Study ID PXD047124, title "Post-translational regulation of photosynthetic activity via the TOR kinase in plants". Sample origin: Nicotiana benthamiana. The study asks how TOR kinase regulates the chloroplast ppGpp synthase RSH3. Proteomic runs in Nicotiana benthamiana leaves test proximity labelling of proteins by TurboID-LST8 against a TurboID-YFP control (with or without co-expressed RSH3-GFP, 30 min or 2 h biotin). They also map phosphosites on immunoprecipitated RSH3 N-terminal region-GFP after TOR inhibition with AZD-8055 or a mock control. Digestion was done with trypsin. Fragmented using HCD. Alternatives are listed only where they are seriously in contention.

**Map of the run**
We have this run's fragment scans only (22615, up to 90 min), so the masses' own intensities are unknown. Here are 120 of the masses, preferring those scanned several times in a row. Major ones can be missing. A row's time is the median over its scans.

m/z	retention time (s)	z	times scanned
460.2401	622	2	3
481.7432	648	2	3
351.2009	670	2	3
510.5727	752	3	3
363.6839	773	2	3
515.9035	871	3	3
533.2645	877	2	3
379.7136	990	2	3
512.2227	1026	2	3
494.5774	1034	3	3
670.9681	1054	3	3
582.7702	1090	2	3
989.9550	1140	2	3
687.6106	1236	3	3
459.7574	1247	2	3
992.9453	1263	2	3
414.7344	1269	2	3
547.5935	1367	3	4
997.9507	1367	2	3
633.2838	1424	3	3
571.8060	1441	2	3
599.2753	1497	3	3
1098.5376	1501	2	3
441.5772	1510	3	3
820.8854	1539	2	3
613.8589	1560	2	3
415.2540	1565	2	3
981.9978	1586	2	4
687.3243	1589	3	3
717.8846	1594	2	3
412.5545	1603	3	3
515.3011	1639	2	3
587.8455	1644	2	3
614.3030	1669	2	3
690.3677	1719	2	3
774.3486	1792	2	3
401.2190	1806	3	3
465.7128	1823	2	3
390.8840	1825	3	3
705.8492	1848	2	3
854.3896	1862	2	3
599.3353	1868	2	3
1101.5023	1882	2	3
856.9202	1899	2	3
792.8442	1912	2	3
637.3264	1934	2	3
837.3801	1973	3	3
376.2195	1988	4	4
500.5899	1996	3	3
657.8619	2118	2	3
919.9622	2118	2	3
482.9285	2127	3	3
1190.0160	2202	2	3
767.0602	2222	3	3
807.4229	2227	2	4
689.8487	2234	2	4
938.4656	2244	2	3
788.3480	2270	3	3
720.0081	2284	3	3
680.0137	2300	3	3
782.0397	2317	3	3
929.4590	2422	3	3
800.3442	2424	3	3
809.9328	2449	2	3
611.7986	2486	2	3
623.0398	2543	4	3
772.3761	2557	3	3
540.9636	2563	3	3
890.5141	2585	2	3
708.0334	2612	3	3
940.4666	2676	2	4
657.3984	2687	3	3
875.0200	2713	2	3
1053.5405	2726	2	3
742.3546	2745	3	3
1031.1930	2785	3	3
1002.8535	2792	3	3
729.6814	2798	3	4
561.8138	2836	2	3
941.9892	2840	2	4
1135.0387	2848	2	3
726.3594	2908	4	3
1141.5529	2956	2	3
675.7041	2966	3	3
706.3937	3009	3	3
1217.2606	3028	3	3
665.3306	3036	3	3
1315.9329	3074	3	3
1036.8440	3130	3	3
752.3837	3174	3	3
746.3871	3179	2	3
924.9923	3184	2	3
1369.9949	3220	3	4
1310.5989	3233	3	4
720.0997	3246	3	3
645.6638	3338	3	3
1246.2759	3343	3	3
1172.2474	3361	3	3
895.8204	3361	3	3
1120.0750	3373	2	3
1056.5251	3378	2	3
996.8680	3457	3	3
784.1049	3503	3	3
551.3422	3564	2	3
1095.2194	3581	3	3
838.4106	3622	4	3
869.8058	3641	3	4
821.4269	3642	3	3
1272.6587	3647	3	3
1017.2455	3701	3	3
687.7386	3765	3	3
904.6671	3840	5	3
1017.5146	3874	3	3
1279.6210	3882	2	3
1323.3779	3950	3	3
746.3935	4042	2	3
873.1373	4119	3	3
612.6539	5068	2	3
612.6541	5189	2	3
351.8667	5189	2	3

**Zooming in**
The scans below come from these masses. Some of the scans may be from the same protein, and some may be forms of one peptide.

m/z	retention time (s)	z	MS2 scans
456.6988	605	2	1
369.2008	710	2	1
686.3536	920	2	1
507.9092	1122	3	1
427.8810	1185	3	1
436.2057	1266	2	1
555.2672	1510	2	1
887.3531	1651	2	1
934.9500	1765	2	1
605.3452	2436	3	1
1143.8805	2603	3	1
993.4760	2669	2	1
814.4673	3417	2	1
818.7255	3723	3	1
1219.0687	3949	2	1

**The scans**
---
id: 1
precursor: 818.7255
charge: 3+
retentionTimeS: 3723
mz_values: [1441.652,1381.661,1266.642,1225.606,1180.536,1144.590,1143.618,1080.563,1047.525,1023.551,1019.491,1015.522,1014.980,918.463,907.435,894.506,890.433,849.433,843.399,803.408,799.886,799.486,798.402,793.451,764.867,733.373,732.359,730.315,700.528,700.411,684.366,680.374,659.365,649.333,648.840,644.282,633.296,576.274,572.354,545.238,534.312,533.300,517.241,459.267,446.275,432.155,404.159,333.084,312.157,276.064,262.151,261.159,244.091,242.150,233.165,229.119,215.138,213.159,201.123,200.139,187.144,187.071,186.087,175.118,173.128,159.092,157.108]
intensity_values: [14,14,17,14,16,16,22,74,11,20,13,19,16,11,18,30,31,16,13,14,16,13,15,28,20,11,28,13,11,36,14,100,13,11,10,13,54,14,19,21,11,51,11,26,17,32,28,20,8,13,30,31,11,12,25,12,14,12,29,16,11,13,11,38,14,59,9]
Interpreted peaks: 175.118 -> y1 +R | 262.151 -> y2 +S | 446.275 -> y4 +AL | 533.300 -> y5 +S | 680.374 -> y6 +F | 793.451 -> y7 +L | 894.506 -> y8 +T | 1023.551 -> y9 +E | 1080.563 -> y10 +G | 1266.642 -> y11 +W | 1381.661 -> y12 +D | 276.064 -> b2 +C(cam)D | 333.084 -> b3 +G | 432.155 -> b4 +V | 545.238 -> b5 +I | 730.315 -> b7 +GQ | 843.399 -> b8 +L | 157.108 -> y1-H2O | 404.159 -> a4 | 517.241 -> a5 | 173.128 -> int(LS-CO) | 186.087 -> int(GQ) | 187.071 -> int(GE) | 187.144 -> int(LT-CO) | 201.123 -> int(LS) | 213.159 -> int(VI) | 215.138 -> int(LT) | 233.165 -> int(LF-CO) | 242.150 -> int(QL) | 261.159 -> int(LF) | 159.092 -> immonium W
Likeliest peptide: C(cam)DGVIGQLTEDWGETLFSALSR
Chance of being right: 99%

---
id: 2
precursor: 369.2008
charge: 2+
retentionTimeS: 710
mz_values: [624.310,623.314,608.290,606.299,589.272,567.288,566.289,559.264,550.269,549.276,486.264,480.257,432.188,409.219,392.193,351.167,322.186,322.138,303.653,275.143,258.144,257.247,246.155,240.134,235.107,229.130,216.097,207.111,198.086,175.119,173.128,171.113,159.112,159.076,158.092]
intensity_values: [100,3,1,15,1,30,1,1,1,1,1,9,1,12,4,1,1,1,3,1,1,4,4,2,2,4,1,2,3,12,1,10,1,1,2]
Interpreted peaks: 175.119 -> y1 +R | 246.155 -> y2 +A | 409.219 -> y3 +Y | 480.257 -> y4 +A | 567.288 -> y5 +S | 624.310 -> y6 +G | 171.113 -> b2 +IG | 258.144 -> b3 +S | 158.092 -> y1-NH3 | 229.130 -> y2-NH3 | 392.193 -> y3-NH3 | 549.276 -> y5-H2O | 275.143 -> y5-H2O++ | 606.299 -> y6-H2O | 303.653 -> y6-H2O++ | 240.134 -> b3-H2O | 159.076 -> int(SA) | 198.086 -> int(GSA-H2O) | 207.111 -> int(AY-CO) | 216.097 -> int(GSA) | 235.107 -> int(AY) | 322.138 -> int(SAY)
Likeliest peptide: IGSAYAR
Chance of being right: 99%

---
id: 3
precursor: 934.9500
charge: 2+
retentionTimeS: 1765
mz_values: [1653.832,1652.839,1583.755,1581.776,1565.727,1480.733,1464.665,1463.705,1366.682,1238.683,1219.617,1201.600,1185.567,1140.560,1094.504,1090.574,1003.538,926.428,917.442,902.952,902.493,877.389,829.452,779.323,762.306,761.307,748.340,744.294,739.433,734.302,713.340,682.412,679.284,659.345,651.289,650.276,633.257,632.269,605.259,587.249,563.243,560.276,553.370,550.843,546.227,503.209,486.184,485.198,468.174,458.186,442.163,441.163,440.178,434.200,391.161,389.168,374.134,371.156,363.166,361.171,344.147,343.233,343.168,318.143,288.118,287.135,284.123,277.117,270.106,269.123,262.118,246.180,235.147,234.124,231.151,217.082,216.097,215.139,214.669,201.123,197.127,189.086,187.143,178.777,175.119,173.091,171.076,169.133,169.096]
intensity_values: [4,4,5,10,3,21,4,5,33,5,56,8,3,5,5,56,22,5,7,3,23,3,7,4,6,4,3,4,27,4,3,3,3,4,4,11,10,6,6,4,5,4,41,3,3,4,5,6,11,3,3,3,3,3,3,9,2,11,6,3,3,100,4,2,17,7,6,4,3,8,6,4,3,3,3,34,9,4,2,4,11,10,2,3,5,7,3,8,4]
Interpreted peaks: 246.180 -> y2 +VK | 343.233 -> y3 +P | 553.370 -> y5 +PI | 682.412 -> y6 +E | 739.433 -> y7 +G | 902.493 -> y8 +Y | 1003.538 -> y9 +T | 1090.574 -> y10 +S | 1219.617 -> y11 +E | 1366.682 -> y12 +F | 1480.733 -> y13 +N | 1581.776 -> y14 +T | 217.082 -> b2 +SE | 288.118 -> b3 +A | 389.168 -> b4 +T | 503.209 -> b5 +N | 650.276 -> b6 +F | 779.323 -> b7 +E | 1201.600 -> y11-H2O | 1463.705 -> y13-NH3 | 270.106 -> b3-H2O | 371.156 -> b4-H2O | 485.198 -> b5-H2O | 486.184 -> b5-NH3 | 632.269 -> b6-H2O | 761.307 -> b7-H2O | 189.086 -> a2 | 361.171 -> a4 | 926.428 -> prec-NH3++ | 169.133 -> int(PV-CO) | 173.091 -> int(AT) | 197.127 -> int(PV) | 216.097 -> int(TN) | 234.124 -> int(NF-CO) | 262.118 -> int(NF) | 269.123 -> int(ATN-H2O) | 277.117 -> int(FE) | 284.123 -> int(GEP) | 287.135 -> int(ATN) | 363.166 -> int(TNF) | 391.161 -> int(NFE) | 434.200 -> int(ATNF)
Likeliest peptide: SEATNFESTYGEPIPVK
Chance of being right: 99%

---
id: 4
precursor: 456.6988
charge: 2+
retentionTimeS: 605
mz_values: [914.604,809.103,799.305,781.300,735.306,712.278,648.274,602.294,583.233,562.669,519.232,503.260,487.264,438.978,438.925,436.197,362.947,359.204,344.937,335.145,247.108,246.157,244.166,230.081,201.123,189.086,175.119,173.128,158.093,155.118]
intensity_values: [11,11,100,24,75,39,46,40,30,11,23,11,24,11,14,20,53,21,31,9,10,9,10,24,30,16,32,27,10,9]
Interpreted peaks: 175.119 -> y1 +R | 335.145 -> y2 +C(cam) | 436.197 -> y3 +T | 583.233 -> y4 +M(ox) | 712.278 -> y5 +E | 799.305 -> y6 +S | 201.123 -> b2 +LS | 158.093 -> y1-NH3 | 519.232 -> y4-CH4SO | 648.274 -> y5-CH4SO | 735.306 -> y6-CH4SO | 781.300 -> y6-H2O | 173.128 -> a2
Likeliest peptide: LSEM(ox)TC(cam)R
Chance of being right: 99%

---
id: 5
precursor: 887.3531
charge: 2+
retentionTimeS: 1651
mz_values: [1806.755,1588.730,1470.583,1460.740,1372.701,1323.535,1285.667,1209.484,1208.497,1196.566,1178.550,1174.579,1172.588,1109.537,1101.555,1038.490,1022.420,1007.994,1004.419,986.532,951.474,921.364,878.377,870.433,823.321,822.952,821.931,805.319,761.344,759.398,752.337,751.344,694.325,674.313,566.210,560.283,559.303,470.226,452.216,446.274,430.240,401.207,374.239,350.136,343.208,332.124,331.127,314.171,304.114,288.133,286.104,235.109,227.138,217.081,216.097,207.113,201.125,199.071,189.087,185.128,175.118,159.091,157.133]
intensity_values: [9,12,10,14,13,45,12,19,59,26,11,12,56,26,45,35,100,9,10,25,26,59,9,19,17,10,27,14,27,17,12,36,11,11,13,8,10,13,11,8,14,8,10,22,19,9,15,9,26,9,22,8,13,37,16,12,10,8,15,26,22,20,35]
Interpreted peaks: 175.118 -> y1 +R | 343.208 -> y3 +PA | 430.240 -> y4 +S | 674.313 -> y6 +DE | 761.344 -> y7 +S | 921.364 -> y8 +C(cam) | 1022.420 -> y9 +T | 1208.497 -> y10 +W | 1323.535 -> y11 +D | 1470.583 -> y12 +F | 217.081 -> b2 +TD | 304.114 -> b3 +S | 566.210 -> b5 +FD | 1004.419 -> y9-H2O | 199.071 -> b2-H2O | 286.104 -> b3-H2O | 189.087 -> a2 | 207.113 -> int(SF-CO) | 235.109 -> int(SF) | 288.133 -> int(WT) | 332.124 -> int(DSF-H2O) | 350.136 -> int(DSF) | 159.091 -> immonium W
Likeliest peptide: TDSFDWTC(cam)SDESPAR
Chance of being right: 99%

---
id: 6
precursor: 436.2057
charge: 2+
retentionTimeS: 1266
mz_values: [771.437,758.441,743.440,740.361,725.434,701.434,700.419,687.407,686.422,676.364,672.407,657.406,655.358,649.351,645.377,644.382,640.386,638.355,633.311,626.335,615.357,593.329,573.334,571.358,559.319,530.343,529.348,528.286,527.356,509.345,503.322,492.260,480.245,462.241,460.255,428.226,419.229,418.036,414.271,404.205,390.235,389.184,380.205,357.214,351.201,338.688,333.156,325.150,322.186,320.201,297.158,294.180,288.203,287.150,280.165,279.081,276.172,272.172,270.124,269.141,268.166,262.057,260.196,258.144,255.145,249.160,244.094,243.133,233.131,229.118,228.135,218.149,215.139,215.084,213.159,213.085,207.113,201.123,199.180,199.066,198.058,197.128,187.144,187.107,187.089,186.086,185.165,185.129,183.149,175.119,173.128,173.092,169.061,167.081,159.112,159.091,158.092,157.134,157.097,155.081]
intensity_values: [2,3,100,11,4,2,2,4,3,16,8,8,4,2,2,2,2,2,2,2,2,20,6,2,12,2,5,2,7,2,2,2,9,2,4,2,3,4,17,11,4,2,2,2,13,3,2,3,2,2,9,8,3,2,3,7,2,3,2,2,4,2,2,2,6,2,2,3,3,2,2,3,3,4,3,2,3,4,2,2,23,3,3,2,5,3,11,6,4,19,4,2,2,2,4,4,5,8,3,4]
Interpreted peaks: 294.180 -> y2 +FK | 351.201 -> y3 +G | 480.245 -> y4 +E | 593.329 -> y5 +I | 740.361 -> y6 +M(ox) | 279.081 -> b2 +MM(ox) | 276.172 -> y2-H2O | 676.364 -> y6-CH4SO | 215.084 -> b2-CH4SO | 404.205 -> prec-CH4SO++
Likeliest peptide: MM(ox)IEGFK
Chance of being right: 85%
Other contenders: none of these (prob. 15%)

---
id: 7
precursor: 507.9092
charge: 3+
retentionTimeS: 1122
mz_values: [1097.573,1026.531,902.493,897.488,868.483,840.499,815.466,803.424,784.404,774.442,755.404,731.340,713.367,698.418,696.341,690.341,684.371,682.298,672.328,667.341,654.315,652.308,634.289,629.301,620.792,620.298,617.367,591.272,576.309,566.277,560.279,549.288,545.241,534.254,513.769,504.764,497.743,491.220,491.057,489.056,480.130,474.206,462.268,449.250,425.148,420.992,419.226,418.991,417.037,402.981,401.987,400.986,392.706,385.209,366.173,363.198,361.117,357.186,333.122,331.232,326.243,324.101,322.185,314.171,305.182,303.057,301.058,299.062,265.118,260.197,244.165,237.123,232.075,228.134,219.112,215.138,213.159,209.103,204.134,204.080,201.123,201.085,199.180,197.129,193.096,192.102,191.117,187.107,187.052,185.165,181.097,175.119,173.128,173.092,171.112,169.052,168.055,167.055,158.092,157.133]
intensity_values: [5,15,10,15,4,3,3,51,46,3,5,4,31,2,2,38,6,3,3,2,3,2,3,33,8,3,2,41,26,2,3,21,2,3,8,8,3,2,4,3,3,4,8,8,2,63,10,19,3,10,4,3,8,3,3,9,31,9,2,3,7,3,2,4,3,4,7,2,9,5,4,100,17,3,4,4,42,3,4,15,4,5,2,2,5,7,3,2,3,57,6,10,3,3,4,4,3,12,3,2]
Interpreted peaks: 175.119 -> y1 +R | 363.198 -> y3 +ST | 462.268 -> y4 +V | 576.309 -> y5 +N | 713.367 -> y6 +H | 357.186 -> y6++ | 784.404 -> y7 +A | 392.706 -> y7++ | 897.488 -> y8 +I | 449.250 -> y8++ | 1026.531 -> y9 +E | 513.769 -> y9++ | 1097.573 -> y10 +A | 549.288 -> y10++ | 629.301 -> y11++ +C(cam) | 265.118 -> b2 +TY | 425.148 -> b3 +C(cam) | 158.092 -> y1-NH3 | 696.341 -> y6-NH3 | 504.764 -> y9-H2O++ | 620.298 -> y11-H2O++ | 620.792 -> y11-NH3++ | 237.123 -> a2 | 314.171 -> int(AEI) | 322.185 -> int(IAH) | 361.117 -> int(C(cam)AE) | 385.209 -> int(AEIA)
Likeliest peptide: TYC(cam)AEIAHNVSTR
Chance of being right: 99%

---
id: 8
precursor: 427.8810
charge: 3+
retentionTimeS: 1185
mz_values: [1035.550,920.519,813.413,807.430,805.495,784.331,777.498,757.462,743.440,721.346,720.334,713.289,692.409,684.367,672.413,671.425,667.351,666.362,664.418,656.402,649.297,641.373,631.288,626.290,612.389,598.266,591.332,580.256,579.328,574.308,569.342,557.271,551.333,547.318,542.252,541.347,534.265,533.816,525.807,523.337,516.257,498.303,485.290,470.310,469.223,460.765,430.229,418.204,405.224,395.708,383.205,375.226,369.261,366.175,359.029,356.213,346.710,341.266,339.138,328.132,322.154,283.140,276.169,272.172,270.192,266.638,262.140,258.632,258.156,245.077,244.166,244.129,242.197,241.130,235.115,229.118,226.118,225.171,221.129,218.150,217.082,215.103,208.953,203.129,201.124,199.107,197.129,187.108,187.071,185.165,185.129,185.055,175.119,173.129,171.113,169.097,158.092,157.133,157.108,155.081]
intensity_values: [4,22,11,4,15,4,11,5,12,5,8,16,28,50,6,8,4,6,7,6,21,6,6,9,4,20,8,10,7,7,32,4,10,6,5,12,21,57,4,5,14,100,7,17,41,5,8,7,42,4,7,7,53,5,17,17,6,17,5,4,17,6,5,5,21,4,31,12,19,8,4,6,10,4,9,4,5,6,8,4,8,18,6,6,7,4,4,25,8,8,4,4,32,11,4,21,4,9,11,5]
Interpreted peaks: 175.119 -> y1 +R | 322.154 -> y2 +M(ox) | 469.223 -> y3 +F | 235.115 -> y3++ | 598.266 -> y4 +E | 713.289 -> y5 +D | 784.331 -> y6 +A | 270.192 -> b2 +RI | 369.261 -> b3 +V | 498.303 -> b4 +E | 569.342 -> b5 +A | 684.367 -> b6 +D | 813.413 -> b7 +E | 157.108 -> y1-H2O | 158.092 -> y1-NH3 | 258.156 -> y2-CH4SO | 405.224 -> y3-CH4SO | 534.265 -> y4-CH4SO | 580.256 -> y4-H2O | 649.297 -> y5-CH4SO | 720.334 -> y6-CH4SO | 551.333 -> b5-H2O | 276.169 -> b5-H2O++ | 666.362 -> b6-H2O | 242.197 -> a2 | 341.266 -> a3 | 470.310 -> a4 | 541.347 -> a5
Likeliest peptide: RIVEADEFM(ox)R
Chance of being right: 99%

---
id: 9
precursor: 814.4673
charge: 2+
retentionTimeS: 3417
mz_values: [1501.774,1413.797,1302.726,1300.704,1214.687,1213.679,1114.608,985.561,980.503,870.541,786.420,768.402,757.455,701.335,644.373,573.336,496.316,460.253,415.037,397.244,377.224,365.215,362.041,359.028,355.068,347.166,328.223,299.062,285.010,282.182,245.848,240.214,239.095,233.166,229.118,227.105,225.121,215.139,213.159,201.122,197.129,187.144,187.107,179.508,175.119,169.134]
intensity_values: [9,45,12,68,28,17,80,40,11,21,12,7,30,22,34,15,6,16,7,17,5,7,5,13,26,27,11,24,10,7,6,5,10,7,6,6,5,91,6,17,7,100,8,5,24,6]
Interpreted peaks: 175.119 -> y1 +R | 347.166 -> y3 +GD | 460.253 -> y4 +I | 573.336 -> y5 +L | 644.373 -> y6 +A | 757.455 -> y7 +L | 870.541 -> y8 +I | 985.561 -> y9 +D | 1114.608 -> y10 +E | 1213.679 -> y11 +V | 1300.704 -> y12 +S | 1413.797 -> y13 +L | 215.139 -> b2 +TI | 328.223 -> b3 +L | 197.129 -> b2-H2O | 397.244 -> b4-H2O | 496.316 -> b5-H2O | 187.144 -> a2 | 187.107 -> int(SV) | 201.122 -> int(LS) | 229.118 -> int(VE)
Likeliest peptide: TILSVEDILALIGDR
Chance of being right: 99%

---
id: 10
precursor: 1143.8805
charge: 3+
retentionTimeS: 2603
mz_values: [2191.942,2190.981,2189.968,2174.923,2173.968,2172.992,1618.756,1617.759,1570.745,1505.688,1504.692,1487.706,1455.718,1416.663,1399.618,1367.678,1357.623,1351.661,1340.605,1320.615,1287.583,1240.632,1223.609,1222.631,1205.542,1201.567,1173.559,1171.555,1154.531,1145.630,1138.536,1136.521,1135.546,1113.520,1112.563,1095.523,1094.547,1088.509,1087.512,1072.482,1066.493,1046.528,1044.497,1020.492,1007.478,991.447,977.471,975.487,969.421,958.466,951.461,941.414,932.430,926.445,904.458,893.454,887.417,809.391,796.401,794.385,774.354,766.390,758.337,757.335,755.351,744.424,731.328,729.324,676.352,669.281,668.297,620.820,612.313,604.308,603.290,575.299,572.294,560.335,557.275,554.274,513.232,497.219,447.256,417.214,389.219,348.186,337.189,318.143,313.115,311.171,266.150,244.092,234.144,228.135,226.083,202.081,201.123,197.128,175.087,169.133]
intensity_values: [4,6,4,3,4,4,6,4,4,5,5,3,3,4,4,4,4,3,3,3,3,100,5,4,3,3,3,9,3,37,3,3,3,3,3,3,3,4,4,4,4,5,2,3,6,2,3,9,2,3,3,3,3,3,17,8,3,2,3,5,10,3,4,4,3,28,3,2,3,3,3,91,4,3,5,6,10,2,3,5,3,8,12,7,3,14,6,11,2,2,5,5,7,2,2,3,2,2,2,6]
Interpreted peaks: 234.144 -> y2 +SK | 348.186 -> y3 +N | 447.256 -> y4 +V | 560.335 -> y5 +I | 744.424 -> y7 +PS | 904.458 -> y8 +C(cam) | 975.487 -> y9 +A | 1046.528 -> y10 +A | 572.294 -> y11++ +P | 1240.632 -> y12 +P | 620.820 -> y12++ | 1455.718 -> y14 +SQ | 318.143 -> b3 +GYP | 417.214 -> b4 +V | 603.290 -> b5 +W | 774.354 -> b7 +GN | 1072.482 -> b10 +PNS | 1171.555 -> b11 +V | 1357.623 -> b13 +DA | 1504.692 -> b14 +F | 1617.759 -> b15 +L | 2189.968 -> b20 | 887.417 -> y8-NH3 | 958.466 -> y9-NH3 | 1222.631 -> y12-H2O | 1223.609 -> y12-NH3 | 612.313 -> y12-NH3++ | 1351.661 -> y13-NH3 | 757.335 -> b7-NH3 | 1154.531 -> b11-NH3 | 1340.605 -> b13-NH3 | 389.219 -> a4 | 575.299 -> a5 | 169.133 -> int(PV-CO) | 197.128 -> int(PV) | 201.123 -> int(SI) | 202.081 -> int(NS) | 226.083 -> int(NE-H2O) | 228.135 -> int(LN) | 244.092 -> int(NE) | 266.150 -> int(PPA) | 337.189 -> int(PPAA) | 497.219 -> int(PPAAC(cam)) | 513.232 -> int(PNSVD) | 554.274 -> int(PVWGN) | 1505.688 -> b14 iso1 | 1618.756 -> b15 iso1 | 2190.981 -> b20 iso1
Likeliest peptide: GYPVWGNPNSVDAFLNENSQPPAAC(cam)PSIVNSK
Chance of being right: 99%

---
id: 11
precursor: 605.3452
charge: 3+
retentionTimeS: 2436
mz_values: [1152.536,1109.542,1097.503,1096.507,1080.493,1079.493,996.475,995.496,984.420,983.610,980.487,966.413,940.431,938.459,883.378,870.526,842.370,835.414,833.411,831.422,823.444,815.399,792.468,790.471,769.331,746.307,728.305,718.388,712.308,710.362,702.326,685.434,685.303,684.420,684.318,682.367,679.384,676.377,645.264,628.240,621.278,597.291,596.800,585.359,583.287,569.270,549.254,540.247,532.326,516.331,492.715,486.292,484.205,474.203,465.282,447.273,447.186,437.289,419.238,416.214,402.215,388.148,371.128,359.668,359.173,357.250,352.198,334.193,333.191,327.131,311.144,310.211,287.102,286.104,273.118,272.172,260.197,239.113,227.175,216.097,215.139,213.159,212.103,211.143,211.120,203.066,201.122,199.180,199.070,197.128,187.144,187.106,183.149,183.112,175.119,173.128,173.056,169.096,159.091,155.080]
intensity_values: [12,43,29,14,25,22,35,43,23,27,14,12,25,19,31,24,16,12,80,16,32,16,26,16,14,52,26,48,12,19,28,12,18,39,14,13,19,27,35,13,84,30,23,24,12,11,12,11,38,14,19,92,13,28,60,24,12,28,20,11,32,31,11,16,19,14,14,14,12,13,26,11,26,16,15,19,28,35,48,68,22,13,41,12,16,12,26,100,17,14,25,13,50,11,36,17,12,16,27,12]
Interpreted peaks: 260.197 -> y2 +IK | 486.292 -> y4 +PE | 585.359 -> y5 +V | 684.420 -> y6 +V | 870.526 -> y8 +SV | 983.610 -> y9 +L | 621.278 -> b5 | 311.144 -> b5++ | 359.668 -> b6++ +P | 831.422 -> b7 +I | 416.214 -> b7++
Likeliest peptide: YRPGM(ox)PILSVVVPEIK
Chance of being right: 99%
Likely co-fragmented peptide: RVFISDDFDGELFPR (3+), giving 175.119 -> y1 | 272.172 -> y2 | 419.238 -> y3 | 516.331 -> b4 | 532.326 -> y4 | 718.388 -> b6 | 833.411 -> b7

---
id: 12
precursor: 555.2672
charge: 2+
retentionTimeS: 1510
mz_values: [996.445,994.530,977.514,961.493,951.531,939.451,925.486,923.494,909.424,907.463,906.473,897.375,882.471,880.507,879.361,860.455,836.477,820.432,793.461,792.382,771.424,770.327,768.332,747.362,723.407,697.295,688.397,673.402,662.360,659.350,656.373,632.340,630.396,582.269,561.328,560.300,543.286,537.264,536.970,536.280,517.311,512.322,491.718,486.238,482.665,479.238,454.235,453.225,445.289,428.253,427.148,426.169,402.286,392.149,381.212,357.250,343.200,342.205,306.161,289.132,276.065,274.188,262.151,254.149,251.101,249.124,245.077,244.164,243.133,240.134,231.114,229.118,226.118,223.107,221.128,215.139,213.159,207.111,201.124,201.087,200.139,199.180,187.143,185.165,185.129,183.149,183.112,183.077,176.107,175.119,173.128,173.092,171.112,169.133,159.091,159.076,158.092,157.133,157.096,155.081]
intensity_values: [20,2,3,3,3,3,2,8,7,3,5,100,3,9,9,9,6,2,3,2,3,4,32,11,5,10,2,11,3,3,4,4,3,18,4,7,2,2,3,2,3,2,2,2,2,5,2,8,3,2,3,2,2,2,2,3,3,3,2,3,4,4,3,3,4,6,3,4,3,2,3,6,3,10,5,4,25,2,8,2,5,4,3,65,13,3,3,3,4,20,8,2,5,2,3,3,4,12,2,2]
Interpreted peaks: 175.119 -> y1 +R | 306.161 -> y2 +M | 453.225 -> y3 +F | 582.269 -> y4 +E | 697.295 -> y5 +D | 768.332 -> y6 +A | 897.375 -> y7 +E | 996.445 -> y8 +V | 213.159 -> b2 +IV | 342.205 -> b3 +E | 158.092 -> y1-NH3 | 289.132 -> y2-NH3 | 879.361 -> y7-H2O | 185.165 -> a2 | 173.092 -> int(EA-CO) | 183.077 -> int(EA-H2O) | 201.087 -> int(EA) | 201.124 -> int(VE-CO) | 229.118 -> int(VE) | 245.077 -> int(DE)
Likeliest peptide: IVEADEFMR
Chance of being right: 99%

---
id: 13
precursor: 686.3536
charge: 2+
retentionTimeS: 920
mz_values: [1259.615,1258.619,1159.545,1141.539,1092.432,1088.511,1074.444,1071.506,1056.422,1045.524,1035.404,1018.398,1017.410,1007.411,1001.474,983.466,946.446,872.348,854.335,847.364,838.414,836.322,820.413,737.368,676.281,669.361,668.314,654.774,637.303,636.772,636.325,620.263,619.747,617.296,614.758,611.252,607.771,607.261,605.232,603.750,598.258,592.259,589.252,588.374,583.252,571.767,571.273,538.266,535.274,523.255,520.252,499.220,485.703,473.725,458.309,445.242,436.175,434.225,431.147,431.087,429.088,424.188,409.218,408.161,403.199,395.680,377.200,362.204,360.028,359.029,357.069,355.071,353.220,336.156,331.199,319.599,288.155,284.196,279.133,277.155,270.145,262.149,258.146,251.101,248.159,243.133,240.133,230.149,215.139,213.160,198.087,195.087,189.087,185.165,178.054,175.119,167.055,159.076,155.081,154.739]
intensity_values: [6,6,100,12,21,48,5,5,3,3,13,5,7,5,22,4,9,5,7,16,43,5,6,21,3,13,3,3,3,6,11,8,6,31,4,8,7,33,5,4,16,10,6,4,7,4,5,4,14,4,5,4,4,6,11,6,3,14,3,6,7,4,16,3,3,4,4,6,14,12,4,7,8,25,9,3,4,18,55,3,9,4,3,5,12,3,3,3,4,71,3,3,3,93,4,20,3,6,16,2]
Interpreted peaks: 248.159 -> y2 +TK | 377.200 -> y3 +E | 434.225 -> y4 +G | 535.274 -> y5 +T | 636.325 -> y6 +T | 737.368 -> y7 +T | 838.414 -> y8 +T | 1001.474 -> y9 +Y | 1088.511 -> y10 +S | 1159.545 -> y11 +A | 1258.619 -> y12 +V | 213.160 -> b2 +IV | 284.196 -> b3 +A | 230.149 -> y2-H2O | 820.413 -> y8-H2O | 983.466 -> y9-H2O | 1141.539 -> y11-H2O | 571.273 -> y11-H2O++ | 571.767 -> y11-NH3++ | 353.220 -> b4-H2O | 185.165 -> a2 | 159.076 -> int(AS) | 240.133 -> int(VAS-H2O) | 251.101 -> int(SY) | 258.146 -> int(VAS) | 1259.615 -> y12 iso1
Likeliest peptide: IVASYTTTTGETK
Chance of being right: 99%

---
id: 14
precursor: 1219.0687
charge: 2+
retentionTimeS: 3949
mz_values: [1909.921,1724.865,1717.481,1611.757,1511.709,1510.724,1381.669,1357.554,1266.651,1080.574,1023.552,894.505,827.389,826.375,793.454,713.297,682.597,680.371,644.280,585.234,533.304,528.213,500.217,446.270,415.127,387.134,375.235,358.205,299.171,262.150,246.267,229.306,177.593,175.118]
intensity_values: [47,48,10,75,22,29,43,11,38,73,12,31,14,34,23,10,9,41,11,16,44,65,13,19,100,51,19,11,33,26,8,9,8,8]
Relative to scan 1, the neutral mass is about 17.03 Da lighter. Shared peaks include scan 1's y5, y6, y7, y8, y9, y10, y11 and y12. Shifted by that mass: scan 1's b4 to 415.127, b5 to 528.213, b7 to 713.297, b8 to 826.375.
Interpreted peaks: 175.118 -> y1 +R | 262.150 -> y2 +S | 375.235 -> y3 +L | 446.270 -> y4 +A | 533.304 -> y5 +S | 680.371 -> y6 +F | 793.454 -> y7 +L | 894.505 -> y8 +T | 1023.552 -> y9 +E | 1080.574 -> y10 +G | 1266.651 -> y11 +W | 1381.669 -> y12 +D | 1510.724 -> y13 +E | 1611.757 -> y14 +T | 1724.865 -> y15 +L | 1909.921 -> y17 +GQ | 415.127 -> b4 | 528.213 -> b5 +I | 585.234 -> b6 +G | 713.297 -> b7 +Q | 826.375 -> b8 +L | 1357.554 -> b12 | 358.205 -> y3-NH3 | 387.134 -> a4 | 500.217 -> a5 | 299.171 -> int(IGQ)
Likeliest peptide: C(pyrocam)DGVIGQLTEDWGETLFSALSR
Chance of being right: 70%
Other contenders: none of these (prob. 30%)

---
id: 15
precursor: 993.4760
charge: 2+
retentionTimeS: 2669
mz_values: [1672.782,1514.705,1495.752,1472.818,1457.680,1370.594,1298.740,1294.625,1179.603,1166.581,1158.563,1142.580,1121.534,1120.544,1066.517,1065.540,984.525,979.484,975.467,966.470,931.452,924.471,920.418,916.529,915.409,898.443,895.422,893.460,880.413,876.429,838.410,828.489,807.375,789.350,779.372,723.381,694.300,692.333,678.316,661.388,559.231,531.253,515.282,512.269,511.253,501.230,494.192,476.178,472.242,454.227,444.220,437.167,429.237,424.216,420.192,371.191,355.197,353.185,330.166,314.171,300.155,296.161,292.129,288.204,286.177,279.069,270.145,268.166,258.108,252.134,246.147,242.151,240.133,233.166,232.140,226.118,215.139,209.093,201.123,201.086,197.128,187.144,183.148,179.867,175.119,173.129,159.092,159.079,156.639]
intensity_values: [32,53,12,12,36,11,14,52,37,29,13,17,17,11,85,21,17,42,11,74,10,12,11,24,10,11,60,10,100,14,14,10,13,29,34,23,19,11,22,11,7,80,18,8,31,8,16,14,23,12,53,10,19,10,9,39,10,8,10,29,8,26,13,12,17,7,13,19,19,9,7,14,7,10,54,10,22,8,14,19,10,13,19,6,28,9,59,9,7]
Interpreted peaks: 175.119 -> y1 +R | 232.140 -> y2 +G | 444.220 -> y4 +PD | 531.253 -> y5 +S | 678.316 -> y6 +F | 779.372 -> y7 +T | 880.413 -> y8 +T | 979.484 -> y9 +V | 1066.517 -> y10 +S | 1179.603 -> y11 +L | 1294.625 -> y12 +D | 1457.680 -> y13 +Y | 1514.705 -> y14 +G | 1672.782 -> y16 +GT | 201.086 -> b2 +(ac)-AS | 314.171 -> b3 +I | 371.191 -> b4 +G | 472.242 -> b5 +T | 692.333 -> b7 +GY | 296.161 -> b3-H2O | 353.185 -> b4-H2O | 454.227 -> b5-H2O | 511.253 -> b6-H2O | 789.350 -> b8-H2O | 286.177 -> a3 | 173.129 -> int(SI-CO) | 201.123 -> int(SI) | 437.167 -> int(TGYD)
Likeliest peptide: (ac)-ASIGTGYDLSVTTFSPDGR
Chance of being right: 99%

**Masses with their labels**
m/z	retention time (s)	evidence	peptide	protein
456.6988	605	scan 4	LSEM(ox)TC(cam)R	Proteasome subunit alpha type (A0A1U7WEH6)
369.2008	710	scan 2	IGSAYAR	glycerate dehydrogenase (A0A1U7X7A4)
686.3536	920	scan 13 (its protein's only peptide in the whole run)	IVASYTTTTGETK	7-dehydrocholesterol reductase (A0A1U7YK08) (rests on one peptide)
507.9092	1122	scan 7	TYC(cam)AEIAHNVSTR	60S ribosomal protein L32-1-like (A0A1U7W147)
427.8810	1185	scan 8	RIVEADEFM(ox)R	glycerate dehydrogenase (A0A1U7X7A4)
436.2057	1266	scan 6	MM(ox)IEGFK	glycerate dehydrogenase (A0A1U7X7A4)
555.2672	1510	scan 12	IVEADEFMR	glycerate dehydrogenase (A0A1U7X7A4)
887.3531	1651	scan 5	TDSFDWTC(cam)SDESPAR	Pyruvate kinase, cytosolic isozyme (Q42954)
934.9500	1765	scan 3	SEATNFESTYGEPIPVK	Proteasome subunit alpha type (A0A1U7WEH6)
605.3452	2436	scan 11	YRPGM(ox)PILSVVVPEIK	Pyruvate kinase, cytosolic isozyme (Q42954)
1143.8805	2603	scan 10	GYPVWGNPNSVDAFLNENSQPPAAC(cam)PSIVNSK	glycerate dehydrogenase (A0A1U7X7A4)
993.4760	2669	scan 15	(ac)-ASIGTGYDLSVTTFSPDGR	Proteasome subunit alpha type (A0A1U7WEH6)
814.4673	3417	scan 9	TILSVEDILALIGDR	glycerate dehydrogenase (A0A1U7X7A4)
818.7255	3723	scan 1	C(cam)DGVIGQLTEDWGETLFSALSR	glycerate dehydrogenase (A0A1U7X7A4)
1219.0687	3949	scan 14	C(pyrocam)DGVIGQLTEDWGETLFSALSR (uncertain)	glycerate dehydrogenase (A0A1U7X7A4), if the peptide is right

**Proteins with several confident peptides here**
- Scans 1, 2, 6, 8, 9, 10 and 12: 7 peptides of glycerate dehydrogenase (LOC104231464, A0A1U7X7A4, Nicotiana sylvestris). These scans cover residues 48-84, 137-146, 176-189 and 346-377 of its 386 residues. Scan 14 may belong here too.
- Scans 3, 4 and 15: 3 peptides of Proteasome subunit alpha type (LOC104222985, A0A1U7WEH6, Nicotiana sylvestris). These scans cover residues 2-20, 94-110 and 181-187 of its 249 residues.
- Scans 5 and 11: 2 peptides of Pyruvate kinase, cytosolic isozyme (Q42954, Nicotiana tabacum). These scans cover residues 412-442 of its 508 residues.